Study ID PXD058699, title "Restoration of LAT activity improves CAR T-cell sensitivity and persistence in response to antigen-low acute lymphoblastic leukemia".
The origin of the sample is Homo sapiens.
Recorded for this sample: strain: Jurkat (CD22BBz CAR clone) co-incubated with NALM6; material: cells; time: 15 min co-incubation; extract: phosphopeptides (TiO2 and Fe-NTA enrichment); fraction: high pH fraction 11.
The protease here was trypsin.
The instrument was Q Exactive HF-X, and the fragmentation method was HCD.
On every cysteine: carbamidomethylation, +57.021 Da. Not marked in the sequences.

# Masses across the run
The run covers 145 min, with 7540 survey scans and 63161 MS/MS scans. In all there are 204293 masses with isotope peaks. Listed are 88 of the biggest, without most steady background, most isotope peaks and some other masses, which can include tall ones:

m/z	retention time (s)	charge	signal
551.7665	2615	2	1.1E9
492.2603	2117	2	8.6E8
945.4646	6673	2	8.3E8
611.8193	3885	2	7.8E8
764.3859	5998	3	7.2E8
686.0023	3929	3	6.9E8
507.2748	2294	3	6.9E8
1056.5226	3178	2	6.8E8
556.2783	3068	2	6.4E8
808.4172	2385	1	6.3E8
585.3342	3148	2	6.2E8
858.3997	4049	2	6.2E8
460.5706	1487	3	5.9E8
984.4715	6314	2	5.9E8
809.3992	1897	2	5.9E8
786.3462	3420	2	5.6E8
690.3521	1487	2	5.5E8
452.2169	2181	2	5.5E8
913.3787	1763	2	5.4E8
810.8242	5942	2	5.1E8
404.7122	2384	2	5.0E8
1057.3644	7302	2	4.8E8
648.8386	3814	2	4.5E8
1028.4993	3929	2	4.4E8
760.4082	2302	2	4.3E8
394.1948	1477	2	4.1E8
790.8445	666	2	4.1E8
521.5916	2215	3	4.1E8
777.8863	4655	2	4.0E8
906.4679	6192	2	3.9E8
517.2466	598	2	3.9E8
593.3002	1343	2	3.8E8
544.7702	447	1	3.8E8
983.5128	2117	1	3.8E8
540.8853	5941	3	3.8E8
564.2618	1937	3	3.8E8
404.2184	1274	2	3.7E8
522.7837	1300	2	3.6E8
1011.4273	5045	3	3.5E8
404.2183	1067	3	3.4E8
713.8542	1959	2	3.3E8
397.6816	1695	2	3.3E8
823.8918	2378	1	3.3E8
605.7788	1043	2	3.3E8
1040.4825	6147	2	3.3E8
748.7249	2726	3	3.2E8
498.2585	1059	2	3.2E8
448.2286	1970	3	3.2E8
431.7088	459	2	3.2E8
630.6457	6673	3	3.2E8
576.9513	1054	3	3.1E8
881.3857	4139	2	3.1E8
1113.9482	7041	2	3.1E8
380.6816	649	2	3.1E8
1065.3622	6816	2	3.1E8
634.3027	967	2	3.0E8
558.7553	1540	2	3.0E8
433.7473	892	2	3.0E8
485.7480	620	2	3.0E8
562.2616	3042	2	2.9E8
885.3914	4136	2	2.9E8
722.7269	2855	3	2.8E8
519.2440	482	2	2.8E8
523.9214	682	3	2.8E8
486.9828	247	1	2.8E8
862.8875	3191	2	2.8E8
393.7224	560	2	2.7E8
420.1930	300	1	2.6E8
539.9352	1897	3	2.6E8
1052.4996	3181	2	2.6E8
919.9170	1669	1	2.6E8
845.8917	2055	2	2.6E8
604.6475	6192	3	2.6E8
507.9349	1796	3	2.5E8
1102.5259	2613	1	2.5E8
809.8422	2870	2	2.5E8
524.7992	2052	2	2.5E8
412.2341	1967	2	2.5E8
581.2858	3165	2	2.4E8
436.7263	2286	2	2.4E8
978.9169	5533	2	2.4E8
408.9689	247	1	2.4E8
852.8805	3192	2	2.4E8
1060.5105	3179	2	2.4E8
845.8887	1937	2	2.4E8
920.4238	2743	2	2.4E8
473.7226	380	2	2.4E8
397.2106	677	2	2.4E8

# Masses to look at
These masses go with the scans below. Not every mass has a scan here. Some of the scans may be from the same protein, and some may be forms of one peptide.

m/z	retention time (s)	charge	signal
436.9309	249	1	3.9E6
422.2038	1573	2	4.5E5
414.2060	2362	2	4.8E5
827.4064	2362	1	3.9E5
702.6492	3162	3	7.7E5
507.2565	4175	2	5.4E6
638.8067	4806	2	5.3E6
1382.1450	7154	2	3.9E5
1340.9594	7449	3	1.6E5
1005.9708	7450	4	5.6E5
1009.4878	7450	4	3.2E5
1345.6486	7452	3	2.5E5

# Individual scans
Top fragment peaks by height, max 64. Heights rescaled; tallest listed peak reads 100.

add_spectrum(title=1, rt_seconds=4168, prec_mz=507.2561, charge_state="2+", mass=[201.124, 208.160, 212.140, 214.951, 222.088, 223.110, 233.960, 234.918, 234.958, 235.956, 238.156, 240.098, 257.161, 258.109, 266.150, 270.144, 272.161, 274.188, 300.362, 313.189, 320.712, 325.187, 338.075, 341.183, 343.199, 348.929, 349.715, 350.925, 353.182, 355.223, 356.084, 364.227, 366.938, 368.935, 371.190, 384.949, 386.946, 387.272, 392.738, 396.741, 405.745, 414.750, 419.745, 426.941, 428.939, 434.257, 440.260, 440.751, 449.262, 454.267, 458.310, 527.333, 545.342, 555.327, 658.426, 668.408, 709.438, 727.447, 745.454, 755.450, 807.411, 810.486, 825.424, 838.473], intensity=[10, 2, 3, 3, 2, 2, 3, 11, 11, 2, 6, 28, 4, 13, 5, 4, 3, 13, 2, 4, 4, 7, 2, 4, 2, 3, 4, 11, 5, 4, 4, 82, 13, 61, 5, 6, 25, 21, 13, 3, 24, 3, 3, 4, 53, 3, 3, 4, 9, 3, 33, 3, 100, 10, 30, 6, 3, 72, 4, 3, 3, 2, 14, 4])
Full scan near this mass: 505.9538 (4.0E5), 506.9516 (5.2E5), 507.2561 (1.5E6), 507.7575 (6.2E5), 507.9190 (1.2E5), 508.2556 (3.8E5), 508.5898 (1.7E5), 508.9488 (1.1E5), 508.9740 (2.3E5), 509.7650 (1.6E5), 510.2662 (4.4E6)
Rank 1: STS[Phospho]LSALVR [confident]
Assignments: 201.124 int(LS) | 257.161 y2-NH3 | 258.109 b3-H3PO4 | 272.161 int(LSA) | 274.188 y2 | 320.712 y6-H2O++ | 338.075 b3-H2O | 356.084 b3 | 364.227 y7-H3PO4++ | 371.190 b4-H3PO4 | 387.272 y3 | 414.750 y8-H3PO4++ | 458.310 y4 | 527.333 y5-H2O | 545.342 y5 | 658.426 y6 | 727.447 y7-H3PO4 | 807.411 y7-H2O | 825.424 y7

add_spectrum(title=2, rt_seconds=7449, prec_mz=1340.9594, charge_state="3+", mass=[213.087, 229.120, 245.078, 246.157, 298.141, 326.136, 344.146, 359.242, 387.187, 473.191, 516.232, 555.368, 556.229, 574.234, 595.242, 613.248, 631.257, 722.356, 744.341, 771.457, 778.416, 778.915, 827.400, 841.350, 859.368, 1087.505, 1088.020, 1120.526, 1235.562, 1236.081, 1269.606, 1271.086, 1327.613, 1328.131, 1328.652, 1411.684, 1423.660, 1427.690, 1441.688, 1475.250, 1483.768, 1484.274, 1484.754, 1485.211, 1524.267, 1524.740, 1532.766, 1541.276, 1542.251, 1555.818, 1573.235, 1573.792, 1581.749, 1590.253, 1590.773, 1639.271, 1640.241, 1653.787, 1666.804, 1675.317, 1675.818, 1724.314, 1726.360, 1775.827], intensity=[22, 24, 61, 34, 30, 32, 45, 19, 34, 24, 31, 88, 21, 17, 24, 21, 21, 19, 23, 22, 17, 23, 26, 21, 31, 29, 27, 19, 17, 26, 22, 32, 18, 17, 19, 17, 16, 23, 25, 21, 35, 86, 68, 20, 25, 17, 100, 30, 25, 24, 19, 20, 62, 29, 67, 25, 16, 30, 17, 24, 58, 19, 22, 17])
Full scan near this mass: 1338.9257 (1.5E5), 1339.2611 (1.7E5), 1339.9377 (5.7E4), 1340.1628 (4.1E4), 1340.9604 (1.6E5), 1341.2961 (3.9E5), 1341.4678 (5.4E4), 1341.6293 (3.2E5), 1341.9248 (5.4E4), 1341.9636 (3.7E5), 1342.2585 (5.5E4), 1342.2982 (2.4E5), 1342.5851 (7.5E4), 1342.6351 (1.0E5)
Rank 1: EDVETGLDPLSLLATECTGGKT[Phospho]PDSEDKLFS[Phospho]PVIAR [possible]; else EDVETGLDPLSLLATECT[Phospho]GGKTPDSEDKLFS[Phospho]PVIAR [possible]
Localization is not certain.
Assignments under the best match: 213.087 int(DP) | 229.120 int(VE) | 245.078 b2 | 246.157 y2 | 326.136 b3-H2O | 344.146 b3 | 359.242 y3 | 387.187 int(VETG) | 473.191 b4 | 555.368 y5 | 556.229 b5-H2O | 574.234 b5 | 613.248 b6-H2O | 631.257 b6 | 722.356 y6 | 744.341 b7 | 771.457 y7-H3PO4 | 778.416 y14-H3PO4++ | 778.915 y14-H3PO4++ isotope | 827.400 y14++ | 841.350 b8-H2O | 859.368 b8 | 1120.526 y20-H3PO4++ | 1235.562 y22-H3PO4++ | 1269.606 b12 | 1271.086 y23-H3PO4++ | 1327.613 y24-H3PO4++ | 1427.690 y26-H3PO4++ | 1441.688 y12 | 1532.766 y28-H3PO4++ | 1555.818 y14-H3PO4 | 1573.235 y28-NH3++ | 1581.749 y28++ | 1590.253 y29-H3PO4++ | 1639.271 y29++ | 1653.787 y14 | 1675.317 y31-H3PO4++ | 1675.818 y31-H3PO4++ isotope | 1724.314 y31++

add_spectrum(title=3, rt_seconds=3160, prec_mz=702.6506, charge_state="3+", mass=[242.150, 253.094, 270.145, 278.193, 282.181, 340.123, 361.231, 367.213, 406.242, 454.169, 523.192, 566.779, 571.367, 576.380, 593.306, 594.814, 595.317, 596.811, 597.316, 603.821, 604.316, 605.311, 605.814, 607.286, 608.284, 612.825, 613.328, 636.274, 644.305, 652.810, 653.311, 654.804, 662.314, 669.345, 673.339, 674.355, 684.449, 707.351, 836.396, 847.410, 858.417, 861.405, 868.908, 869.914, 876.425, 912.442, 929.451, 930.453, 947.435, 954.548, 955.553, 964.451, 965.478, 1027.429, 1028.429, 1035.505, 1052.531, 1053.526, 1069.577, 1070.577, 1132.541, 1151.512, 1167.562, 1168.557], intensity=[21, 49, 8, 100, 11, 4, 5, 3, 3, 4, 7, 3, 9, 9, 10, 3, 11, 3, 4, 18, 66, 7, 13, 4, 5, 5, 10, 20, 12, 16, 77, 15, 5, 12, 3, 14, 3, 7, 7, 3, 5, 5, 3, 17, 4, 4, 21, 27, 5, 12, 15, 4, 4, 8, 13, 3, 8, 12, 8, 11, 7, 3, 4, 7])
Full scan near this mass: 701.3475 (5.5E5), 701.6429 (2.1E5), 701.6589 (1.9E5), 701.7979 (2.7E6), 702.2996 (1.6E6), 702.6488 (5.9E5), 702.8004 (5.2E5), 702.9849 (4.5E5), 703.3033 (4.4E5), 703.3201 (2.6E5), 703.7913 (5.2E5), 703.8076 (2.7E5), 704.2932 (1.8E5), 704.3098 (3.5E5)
Rank 1: S[Phospho]SLPLDHGSPAQENPESEK[Label:2H(4)] [likely]; else SS[Phospho]LPLDHGSPAQENPESEK[Label:2H(4)] [unlikely]; else SSLPLDHGS[Phospho]PAQENPESEK[Label:2H(4)] [unlikely]
Localization is not certain.
Assignments under the best match: 270.145 b3-H3PO4 | 340.123 a3 | 367.213 y3 | 566.779 y10++ | 593.306 y5 | 595.317 b6-H3PO4 | 707.351 y6 | 836.396 y7 | 861.405 y16-NH3++ | 869.914 y16++ | 876.425 b9-H3PO4 | 947.435 y8-NH3 | 964.451 y8 | 1035.505 y9 | 1132.541 y10

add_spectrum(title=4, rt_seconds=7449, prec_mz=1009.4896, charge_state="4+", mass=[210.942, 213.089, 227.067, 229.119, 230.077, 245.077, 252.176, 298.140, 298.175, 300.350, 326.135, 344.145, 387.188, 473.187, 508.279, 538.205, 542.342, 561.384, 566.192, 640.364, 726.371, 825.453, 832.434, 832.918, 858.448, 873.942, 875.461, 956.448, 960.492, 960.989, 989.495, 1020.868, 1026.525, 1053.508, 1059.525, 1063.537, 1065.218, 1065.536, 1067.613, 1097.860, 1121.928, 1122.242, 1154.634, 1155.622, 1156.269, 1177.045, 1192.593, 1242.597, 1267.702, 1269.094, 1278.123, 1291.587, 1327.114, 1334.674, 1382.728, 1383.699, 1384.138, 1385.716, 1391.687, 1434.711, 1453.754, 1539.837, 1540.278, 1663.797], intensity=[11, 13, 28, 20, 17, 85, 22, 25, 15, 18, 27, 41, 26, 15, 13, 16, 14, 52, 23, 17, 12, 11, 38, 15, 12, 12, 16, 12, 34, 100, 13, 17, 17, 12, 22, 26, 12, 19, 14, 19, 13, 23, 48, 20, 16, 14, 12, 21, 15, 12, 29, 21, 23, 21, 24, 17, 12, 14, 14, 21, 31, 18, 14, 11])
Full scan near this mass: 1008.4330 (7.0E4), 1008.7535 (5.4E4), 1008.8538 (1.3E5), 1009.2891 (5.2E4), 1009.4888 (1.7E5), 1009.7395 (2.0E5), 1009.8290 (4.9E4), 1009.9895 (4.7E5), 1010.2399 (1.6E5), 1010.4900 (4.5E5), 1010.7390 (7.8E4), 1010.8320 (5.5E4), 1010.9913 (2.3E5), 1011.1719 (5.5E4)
Rank 1: EDVETGLDPLSLLATECTGGK[Label:2H(4)]T[Phospho]PDSEDK[Label:2H(4)]LFS[Phospho]PVIAR[Label:13C(6)] [probable]
Assignments: 213.089 int(DP) | 227.067 b2-H2O | 229.119 int(VE) | 245.077 b2 | 252.176 y2 | 298.175 int(PLS) | 326.135 b3-H2O | 344.145 b3 | 387.188 int(VETG) | 473.187 b4 | 561.384 y5 | 726.371 y12++ | 832.434 y14++ | 873.942 y15-H3PO4++ | 875.461 y7 | 989.495 y26+++ | 1059.525 y28+++ | 1097.860 y29+++ | 1242.597 y22-H3PO4++ | 1278.123 y23-H3PO4++ | 1291.587 y22++ | 1327.114 y23++ | 1334.674 y24-H3PO4++ | 1382.728 b13 | 1434.711 y12-NH3 | 1453.754 b14 | 1540.278 y27++

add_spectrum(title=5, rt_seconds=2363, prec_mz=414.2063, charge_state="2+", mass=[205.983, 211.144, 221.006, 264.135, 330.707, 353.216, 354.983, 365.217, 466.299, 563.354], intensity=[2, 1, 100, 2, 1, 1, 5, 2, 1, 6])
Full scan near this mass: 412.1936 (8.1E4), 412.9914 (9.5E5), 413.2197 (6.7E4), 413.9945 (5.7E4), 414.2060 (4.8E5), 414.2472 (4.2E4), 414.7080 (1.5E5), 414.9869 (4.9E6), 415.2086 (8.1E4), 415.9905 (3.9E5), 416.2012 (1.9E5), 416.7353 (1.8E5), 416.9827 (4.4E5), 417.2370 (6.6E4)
Rank 1: S[Phospho]PPLMAK[Label:2H(4)] [probable]
Assignments: 264.135 b3-H3PO4 | 330.707 y6++ | 353.216 y3 | 365.217 parent-H3PO4++ | 466.299 y4 | 563.354 y5

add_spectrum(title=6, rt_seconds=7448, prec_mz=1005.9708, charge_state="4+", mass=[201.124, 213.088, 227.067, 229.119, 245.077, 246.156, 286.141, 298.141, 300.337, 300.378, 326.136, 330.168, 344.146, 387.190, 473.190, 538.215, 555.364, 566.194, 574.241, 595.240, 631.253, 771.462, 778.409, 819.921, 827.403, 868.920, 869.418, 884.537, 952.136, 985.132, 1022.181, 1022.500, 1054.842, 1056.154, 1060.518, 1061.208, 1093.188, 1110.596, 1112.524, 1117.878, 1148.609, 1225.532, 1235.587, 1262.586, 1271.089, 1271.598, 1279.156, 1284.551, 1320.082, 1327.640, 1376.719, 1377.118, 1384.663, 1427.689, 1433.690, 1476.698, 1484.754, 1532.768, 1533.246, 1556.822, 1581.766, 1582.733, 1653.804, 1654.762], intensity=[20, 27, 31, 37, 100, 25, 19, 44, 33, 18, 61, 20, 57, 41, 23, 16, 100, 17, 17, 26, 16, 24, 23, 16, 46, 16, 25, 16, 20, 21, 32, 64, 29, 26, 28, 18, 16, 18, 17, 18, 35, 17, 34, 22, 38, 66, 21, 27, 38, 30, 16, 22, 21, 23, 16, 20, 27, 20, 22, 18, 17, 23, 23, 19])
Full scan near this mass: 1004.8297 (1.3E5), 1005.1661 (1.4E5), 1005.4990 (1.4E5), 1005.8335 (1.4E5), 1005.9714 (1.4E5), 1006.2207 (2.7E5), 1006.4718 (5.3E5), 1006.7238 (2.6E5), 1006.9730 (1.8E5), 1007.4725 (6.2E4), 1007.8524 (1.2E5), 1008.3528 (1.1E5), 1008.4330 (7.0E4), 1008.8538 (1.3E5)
Compared with scan 4, the neutral mass is about 14.08 Da lighter. Shared peaks include that scan's b2, b3 and b4. Shifted by that mass, divided by the ion's charge: scan 4's y22++ to 1284.551, y23++ to 1320.082, y27++ to 1533.246, y28+++ to 1054.842, y29+++ to 1093.188.
Rank 1: EDVETGLDPLSLLATECTGGKT[Phospho]PDSEDKLFS[Phospho]PVIAR [probable]; else EDVETGLDPLSLLATECT[Phospho]GGKTPDSEDKLFS[Phospho]PVIAR [unlikely]
Localization is not certain.
Assignments under the best match: 201.124 int(LS) | 213.088 int(DP) | 227.067 b2-H2O | 229.119 int(VE) | 245.077 b2 | 246.156 y2 | 286.141 int(GLD) | 326.136 b3-H2O | 330.168 int(VET) | 344.146 b3 | 387.190 int(VETG) | 473.190 b4 | 555.364 y5 | 574.241 b5 | 631.253 b6 | 771.462 y7-H3PO4 | 778.409 y14-H3PO4++ | 827.403 y14++ | 868.920 y15-H3PO4++ | 869.418 y7 | 884.537 y8-H3PO4 | 1022.500 y27+++ | 1054.842 y28+++ | 1093.188 y29+++ | 1110.596 y9 | 1225.532 y21-NH3++ | 1235.587 y22-H3PO4++ | 1271.089 y23-H3PO4++ | 1271.598 y23-H3PO4++ isotope | 1284.551 y22++ | 1320.082 y23++ | 1327.640 y24-H3PO4++ | 1427.689 y26-H3PO4++ | 1476.698 y26++ | 1532.768 y28-H3PO4++ | 1533.246 y27++ | 1581.766 y28++ | 1653.804 y14

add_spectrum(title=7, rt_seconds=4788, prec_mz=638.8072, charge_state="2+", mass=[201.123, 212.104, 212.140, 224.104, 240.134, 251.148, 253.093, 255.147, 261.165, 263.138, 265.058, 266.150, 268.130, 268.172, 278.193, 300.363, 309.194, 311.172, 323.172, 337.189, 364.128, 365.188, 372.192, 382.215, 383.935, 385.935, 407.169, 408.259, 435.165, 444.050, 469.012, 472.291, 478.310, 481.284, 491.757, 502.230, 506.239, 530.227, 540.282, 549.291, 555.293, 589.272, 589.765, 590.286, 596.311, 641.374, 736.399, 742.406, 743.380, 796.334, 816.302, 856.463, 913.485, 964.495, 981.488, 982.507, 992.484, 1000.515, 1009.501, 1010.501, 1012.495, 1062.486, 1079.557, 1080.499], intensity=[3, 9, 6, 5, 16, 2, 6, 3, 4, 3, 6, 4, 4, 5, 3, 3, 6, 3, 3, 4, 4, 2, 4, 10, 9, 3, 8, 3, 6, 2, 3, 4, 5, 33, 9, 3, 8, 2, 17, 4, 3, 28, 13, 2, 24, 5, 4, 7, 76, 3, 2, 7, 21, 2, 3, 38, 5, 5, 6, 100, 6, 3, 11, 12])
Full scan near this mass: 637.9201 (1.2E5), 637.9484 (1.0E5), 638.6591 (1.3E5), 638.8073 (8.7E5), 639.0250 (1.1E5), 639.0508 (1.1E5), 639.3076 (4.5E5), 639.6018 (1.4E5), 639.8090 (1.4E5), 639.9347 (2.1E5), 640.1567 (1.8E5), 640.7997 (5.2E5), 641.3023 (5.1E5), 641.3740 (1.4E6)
Rank 1: VPS[Phospho]GIFDVNSR[Label:13C(6)] [confident]
Assignments: 251.148 y2-NH3 | 265.058 int(PS[Phospho]) | 266.150 b3-H3PO4 | 268.172 y2 | 323.172 b4-H3PO4 | 364.128 b3 | 365.188 y3-NH3 | 372.192 y6++ | 382.215 y3 | 435.165 int(PS[Phospho]GI) | 481.284 y4 | 491.757 y9-H3PO4++ | 540.282 y10-H3PO4++ | 589.272 y10++ | 596.311 y5 | 743.380 y6 | 796.334 b7 | 856.463 y7 | 913.485 y8 | 982.507 y9-H3PO4 | 1079.557 y10-H3PO4

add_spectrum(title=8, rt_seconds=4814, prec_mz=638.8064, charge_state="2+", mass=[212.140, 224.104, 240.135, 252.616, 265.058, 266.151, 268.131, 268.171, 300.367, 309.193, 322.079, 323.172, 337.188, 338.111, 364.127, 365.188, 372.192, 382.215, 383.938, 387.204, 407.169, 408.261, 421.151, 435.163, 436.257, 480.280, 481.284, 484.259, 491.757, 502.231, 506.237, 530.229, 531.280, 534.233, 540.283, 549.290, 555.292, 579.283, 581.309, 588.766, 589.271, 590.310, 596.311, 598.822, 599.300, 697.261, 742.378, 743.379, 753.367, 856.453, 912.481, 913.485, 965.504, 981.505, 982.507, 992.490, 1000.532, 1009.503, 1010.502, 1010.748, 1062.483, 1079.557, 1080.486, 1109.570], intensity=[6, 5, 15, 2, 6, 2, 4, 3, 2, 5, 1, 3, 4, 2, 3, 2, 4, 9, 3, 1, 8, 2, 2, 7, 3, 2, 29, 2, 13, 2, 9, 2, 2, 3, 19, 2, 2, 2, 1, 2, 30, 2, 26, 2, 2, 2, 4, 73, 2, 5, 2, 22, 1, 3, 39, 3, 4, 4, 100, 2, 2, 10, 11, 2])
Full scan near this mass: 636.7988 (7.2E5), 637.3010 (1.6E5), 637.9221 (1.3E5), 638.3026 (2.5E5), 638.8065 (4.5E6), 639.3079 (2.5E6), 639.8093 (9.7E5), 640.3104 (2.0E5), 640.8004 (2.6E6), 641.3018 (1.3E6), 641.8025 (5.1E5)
The same precursor as scan 7 and at about the same time. Recurring here: scan 7's y2, y3, y4, y5, y6, y6++, y8 and y10++.
Rank 1: VPS[Phospho]GIFDVNSR[Label:13C(6)] [confident]
Assignments: 265.058 int(PS[Phospho]) | 266.151 b3-H3PO4 | 268.171 y2 | 322.079 int(PS[Phospho]G) | 323.172 b4-H3PO4 | 338.111 int(S[Phospho]GI) | 364.127 b3 | 365.188 y3-NH3 | 372.192 y6++ | 382.215 y3 | 421.151 b4 | 435.163 int(PS[Phospho]GI) | 436.257 b5-H3PO4 | 481.284 y4 | 491.757 y9-H3PO4++ | 506.237 a5 | 534.233 b5 | 540.283 y10-H3PO4++ | 579.283 y5-NH3 | 589.271 y10++ | 596.311 y5 | 697.261 int(PS[Phospho]GIFD) | 743.379 y6 | 913.485 y8 | 982.507 y9-H3PO4 | 1062.483 y9-H2O | 1079.557 y10-H3PO4 | 1080.486 y9

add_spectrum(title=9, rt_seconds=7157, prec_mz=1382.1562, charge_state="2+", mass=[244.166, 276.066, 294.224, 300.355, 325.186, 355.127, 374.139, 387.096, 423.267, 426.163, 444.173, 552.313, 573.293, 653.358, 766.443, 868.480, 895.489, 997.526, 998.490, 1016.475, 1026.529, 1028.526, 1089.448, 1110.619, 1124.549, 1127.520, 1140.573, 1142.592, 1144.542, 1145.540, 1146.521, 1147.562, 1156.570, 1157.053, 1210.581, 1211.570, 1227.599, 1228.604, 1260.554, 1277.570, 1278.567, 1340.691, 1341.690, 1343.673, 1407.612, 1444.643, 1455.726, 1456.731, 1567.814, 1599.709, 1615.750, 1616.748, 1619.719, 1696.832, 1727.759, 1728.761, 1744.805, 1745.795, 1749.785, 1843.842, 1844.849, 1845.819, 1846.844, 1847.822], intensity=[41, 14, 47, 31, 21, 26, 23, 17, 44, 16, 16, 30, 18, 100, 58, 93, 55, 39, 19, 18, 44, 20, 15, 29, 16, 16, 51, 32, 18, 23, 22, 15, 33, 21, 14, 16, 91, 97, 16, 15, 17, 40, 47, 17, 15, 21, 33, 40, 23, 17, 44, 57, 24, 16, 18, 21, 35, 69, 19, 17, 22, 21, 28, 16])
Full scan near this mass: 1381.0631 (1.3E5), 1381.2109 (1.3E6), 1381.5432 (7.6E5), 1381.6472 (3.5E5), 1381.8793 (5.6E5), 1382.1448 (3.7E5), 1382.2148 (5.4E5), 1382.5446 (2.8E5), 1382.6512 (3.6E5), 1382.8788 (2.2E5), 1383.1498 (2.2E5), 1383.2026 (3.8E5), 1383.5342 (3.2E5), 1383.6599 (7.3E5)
Rank 1: S[Phospho]SPVPEM[Oxidation]LEESQELLEPVVDDVPK picked at isotope +1 [likely]; else SS[Phospho]PVPEM[Oxidation]LEESQELLEPVVDDVPK picked at isotope +1 [unlikely]
Localization is not certain.
Assignments under the best match: 244.166 y2 | 573.293 y5 | 868.480 y8 | 997.526 y9 | 1110.619 y10 | 1147.562 y20-H2O++ | 1156.570 y20++ | 1567.814 y14 | 1696.832 y15

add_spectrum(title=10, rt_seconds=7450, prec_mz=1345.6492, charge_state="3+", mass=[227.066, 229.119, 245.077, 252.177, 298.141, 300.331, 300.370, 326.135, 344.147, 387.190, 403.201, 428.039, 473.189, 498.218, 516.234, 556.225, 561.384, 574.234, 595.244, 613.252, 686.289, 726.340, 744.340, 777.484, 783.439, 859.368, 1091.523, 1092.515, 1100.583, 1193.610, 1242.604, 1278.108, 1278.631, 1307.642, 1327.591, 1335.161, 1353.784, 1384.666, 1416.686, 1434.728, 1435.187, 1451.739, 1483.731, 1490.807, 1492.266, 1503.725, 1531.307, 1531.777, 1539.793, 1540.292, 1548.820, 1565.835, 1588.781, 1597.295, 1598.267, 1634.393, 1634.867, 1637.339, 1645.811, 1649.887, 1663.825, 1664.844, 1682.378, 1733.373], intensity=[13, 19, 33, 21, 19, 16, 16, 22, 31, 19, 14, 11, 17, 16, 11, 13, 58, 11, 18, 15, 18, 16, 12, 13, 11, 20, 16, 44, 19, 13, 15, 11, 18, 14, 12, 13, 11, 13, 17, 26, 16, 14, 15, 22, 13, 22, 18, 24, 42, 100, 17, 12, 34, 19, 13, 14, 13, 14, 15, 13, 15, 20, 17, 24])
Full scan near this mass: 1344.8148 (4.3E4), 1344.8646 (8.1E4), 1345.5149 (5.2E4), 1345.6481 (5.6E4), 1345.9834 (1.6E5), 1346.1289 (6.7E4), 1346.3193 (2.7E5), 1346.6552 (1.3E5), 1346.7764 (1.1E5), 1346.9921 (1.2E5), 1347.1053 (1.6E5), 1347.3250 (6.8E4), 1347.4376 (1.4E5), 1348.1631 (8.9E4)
Same neutral mass as scan 4, in a different charge state and at about the same time. The peaks in common include scan 4's b2, b3, b4, y2 and y5.
Rank 1: EDVETGLDPLSLLATECTGGK[Label:2H(4)]T[Phospho]PDSEDK[Label:2H(4)]LFS[Phospho]PVIAR[Label:13C(6)] [possible]; else EDVETGLDPLSLLAT[Phospho]ECTGGK[Label:2H(4)]TPDSEDK[Label:2H(4)]LFS[Phospho]PVIAR[Label:13C(6)] [unlikely]; else EDVETGLDPLSLLATECT[Phospho]GGK[Label:2H(4)]TPDSEDK[Label:2H(4)]LFS[Phospho]PVIAR[Label:13C(6)] [unlikely]
Localization is not certain.
Assignments under the best match: 227.066 b2-H2O | 229.119 int(VE) | 245.077 b2 | 252.177 y2 | 326.135 b3-H2O | 344.147 b3 | 387.190 int(VETG) | 473.189 b4 | 556.225 b5-H2O | 561.384 y5 | 574.234 b5 | 613.252 b6-H2O | 726.340 b7-H2O | 744.340 b7 | 777.484 y7-H3PO4 | 783.439 y14-H3PO4++ | 859.368 b8 | 1242.604 y22-H3PO4++ | 1278.108 y23-H3PO4++ | 1327.591 b25-NH3++ | 1353.784 y12-H3PO4 | 1434.728 y12-NH3 | 1451.739 y12 | 1483.731 y26++ | 1531.777 b29-H3PO4++ | 1539.793 y28-H3PO4++ | 1540.292 y28-H3PO4++ isotope | 1565.835 y14-H3PO4 | 1588.781 y28++ | 1597.295 y29-H3PO4++ | 1645.811 y14-H2O | 1663.825 y14 | 1682.378 y31-H3PO4++

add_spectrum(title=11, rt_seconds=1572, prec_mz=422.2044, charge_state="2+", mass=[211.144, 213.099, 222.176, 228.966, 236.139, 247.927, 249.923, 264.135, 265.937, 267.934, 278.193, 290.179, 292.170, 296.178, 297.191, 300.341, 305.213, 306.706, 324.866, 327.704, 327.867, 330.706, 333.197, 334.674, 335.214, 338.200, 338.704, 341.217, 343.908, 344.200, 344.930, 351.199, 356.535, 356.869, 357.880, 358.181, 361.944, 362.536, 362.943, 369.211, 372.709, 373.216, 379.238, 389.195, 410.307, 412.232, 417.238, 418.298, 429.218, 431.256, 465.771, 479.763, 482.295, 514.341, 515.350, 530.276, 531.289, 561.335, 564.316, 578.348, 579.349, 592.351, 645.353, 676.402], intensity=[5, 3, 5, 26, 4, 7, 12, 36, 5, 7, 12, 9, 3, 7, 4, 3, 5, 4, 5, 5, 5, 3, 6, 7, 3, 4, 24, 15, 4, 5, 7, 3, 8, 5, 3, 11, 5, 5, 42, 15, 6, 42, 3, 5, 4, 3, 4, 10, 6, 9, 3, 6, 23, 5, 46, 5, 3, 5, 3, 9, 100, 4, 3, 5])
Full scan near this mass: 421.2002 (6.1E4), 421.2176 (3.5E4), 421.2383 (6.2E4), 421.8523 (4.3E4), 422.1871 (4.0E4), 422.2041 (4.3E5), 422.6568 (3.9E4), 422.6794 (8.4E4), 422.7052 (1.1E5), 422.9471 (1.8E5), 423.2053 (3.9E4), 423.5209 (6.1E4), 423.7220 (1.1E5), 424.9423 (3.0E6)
Against scan 5, the neutral mass is about 16.00 Da heavier. Shifted by that mass, divided by the ion's charge: scan 5's y3 to 369.211, y4 to 482.295, y5 to 579.349, y6++ to 338.704.
Rank 1: S[Phospho]PPLM[Oxidation]AK[Label:2H(4)] [confident]
Assignments: 222.176 y2 | 264.135 b3-H3PO4 | 290.179 y5++ | 305.213 y3-CH4SO | 306.706 y6-CH4SO++ | 338.704 y6++ | 351.199 y3-H2O | 358.181 int(PLM[Oxidation]) | 369.211 y3 | 373.216 parent-H3PO4++ | 418.298 y4-CH4SO | 429.218 int(PLM[Oxidation]A) | 482.295 y4 | 515.350 y5-CH4SO | 579.349 y5 | 676.402 y6

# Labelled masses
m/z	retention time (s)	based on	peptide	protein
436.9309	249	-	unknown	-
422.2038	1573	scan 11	S[Phospho]PPLM[Oxidation]AK[Label:2H(4)]	DENND4C
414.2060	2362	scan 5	S[Phospho]PPLMAK[Label:2H(4)]	DENND4C
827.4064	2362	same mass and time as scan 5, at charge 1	S[Phospho]PPLMAK[Label:2H(4)]	DENND4C
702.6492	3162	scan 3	S[Phospho]SLPLDHGSPAQENPESEK[Label:2H(4)] (site uncertain)	DENND4C
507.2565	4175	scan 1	STS[Phospho]LSALVR	DENND4C
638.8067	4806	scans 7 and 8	VPS[Phospho]GIFDVNSR[Label:13C(6)]	DENND4C
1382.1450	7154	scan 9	S[Phospho]SPVPEM[Oxidation]LEESQELLEPVVDDVPK picked at isotope +1 (uncertain)	DENND4C, if the peptide is right
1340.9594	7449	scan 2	EDVETGLDPLSLLATECTGGKT[Phospho]PDSEDKLFS[Phospho]PVIAR (site uncertain)	DENND4C
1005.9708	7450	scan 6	EDVETGLDPLSLLATECTGGKT[Phospho]PDSEDKLFS[Phospho]PVIAR (site uncertain)	DENND4C
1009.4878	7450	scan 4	EDVETGLDPLSLLATECTGGK[Label:2H(4)]T[Phospho]PDSEDK[Label:2H(4)]LFS[Phospho]PVIAR[Label:13C(6)]	DENND4C
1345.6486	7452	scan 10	EDVETGLDPLSLLATECTGGK[Label:2H(4)]T[Phospho]PDSEDK[Label:2H(4)]LFS[Phospho]PVIAR[Label:13C(6)] (site uncertain)	DENND4C

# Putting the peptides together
- Scans 1, 2, 3, 4, 5, 6, 7, 8, 10 and 11: 5 peptides of DENN domain-containing protein 4C (DENND4C, Q5VZ89). These scans cover residues 741-747, 987-997, 1195-1230, 1277-1295 and 1323-1331 of its 1909 residues. Scan 9 may belong here too.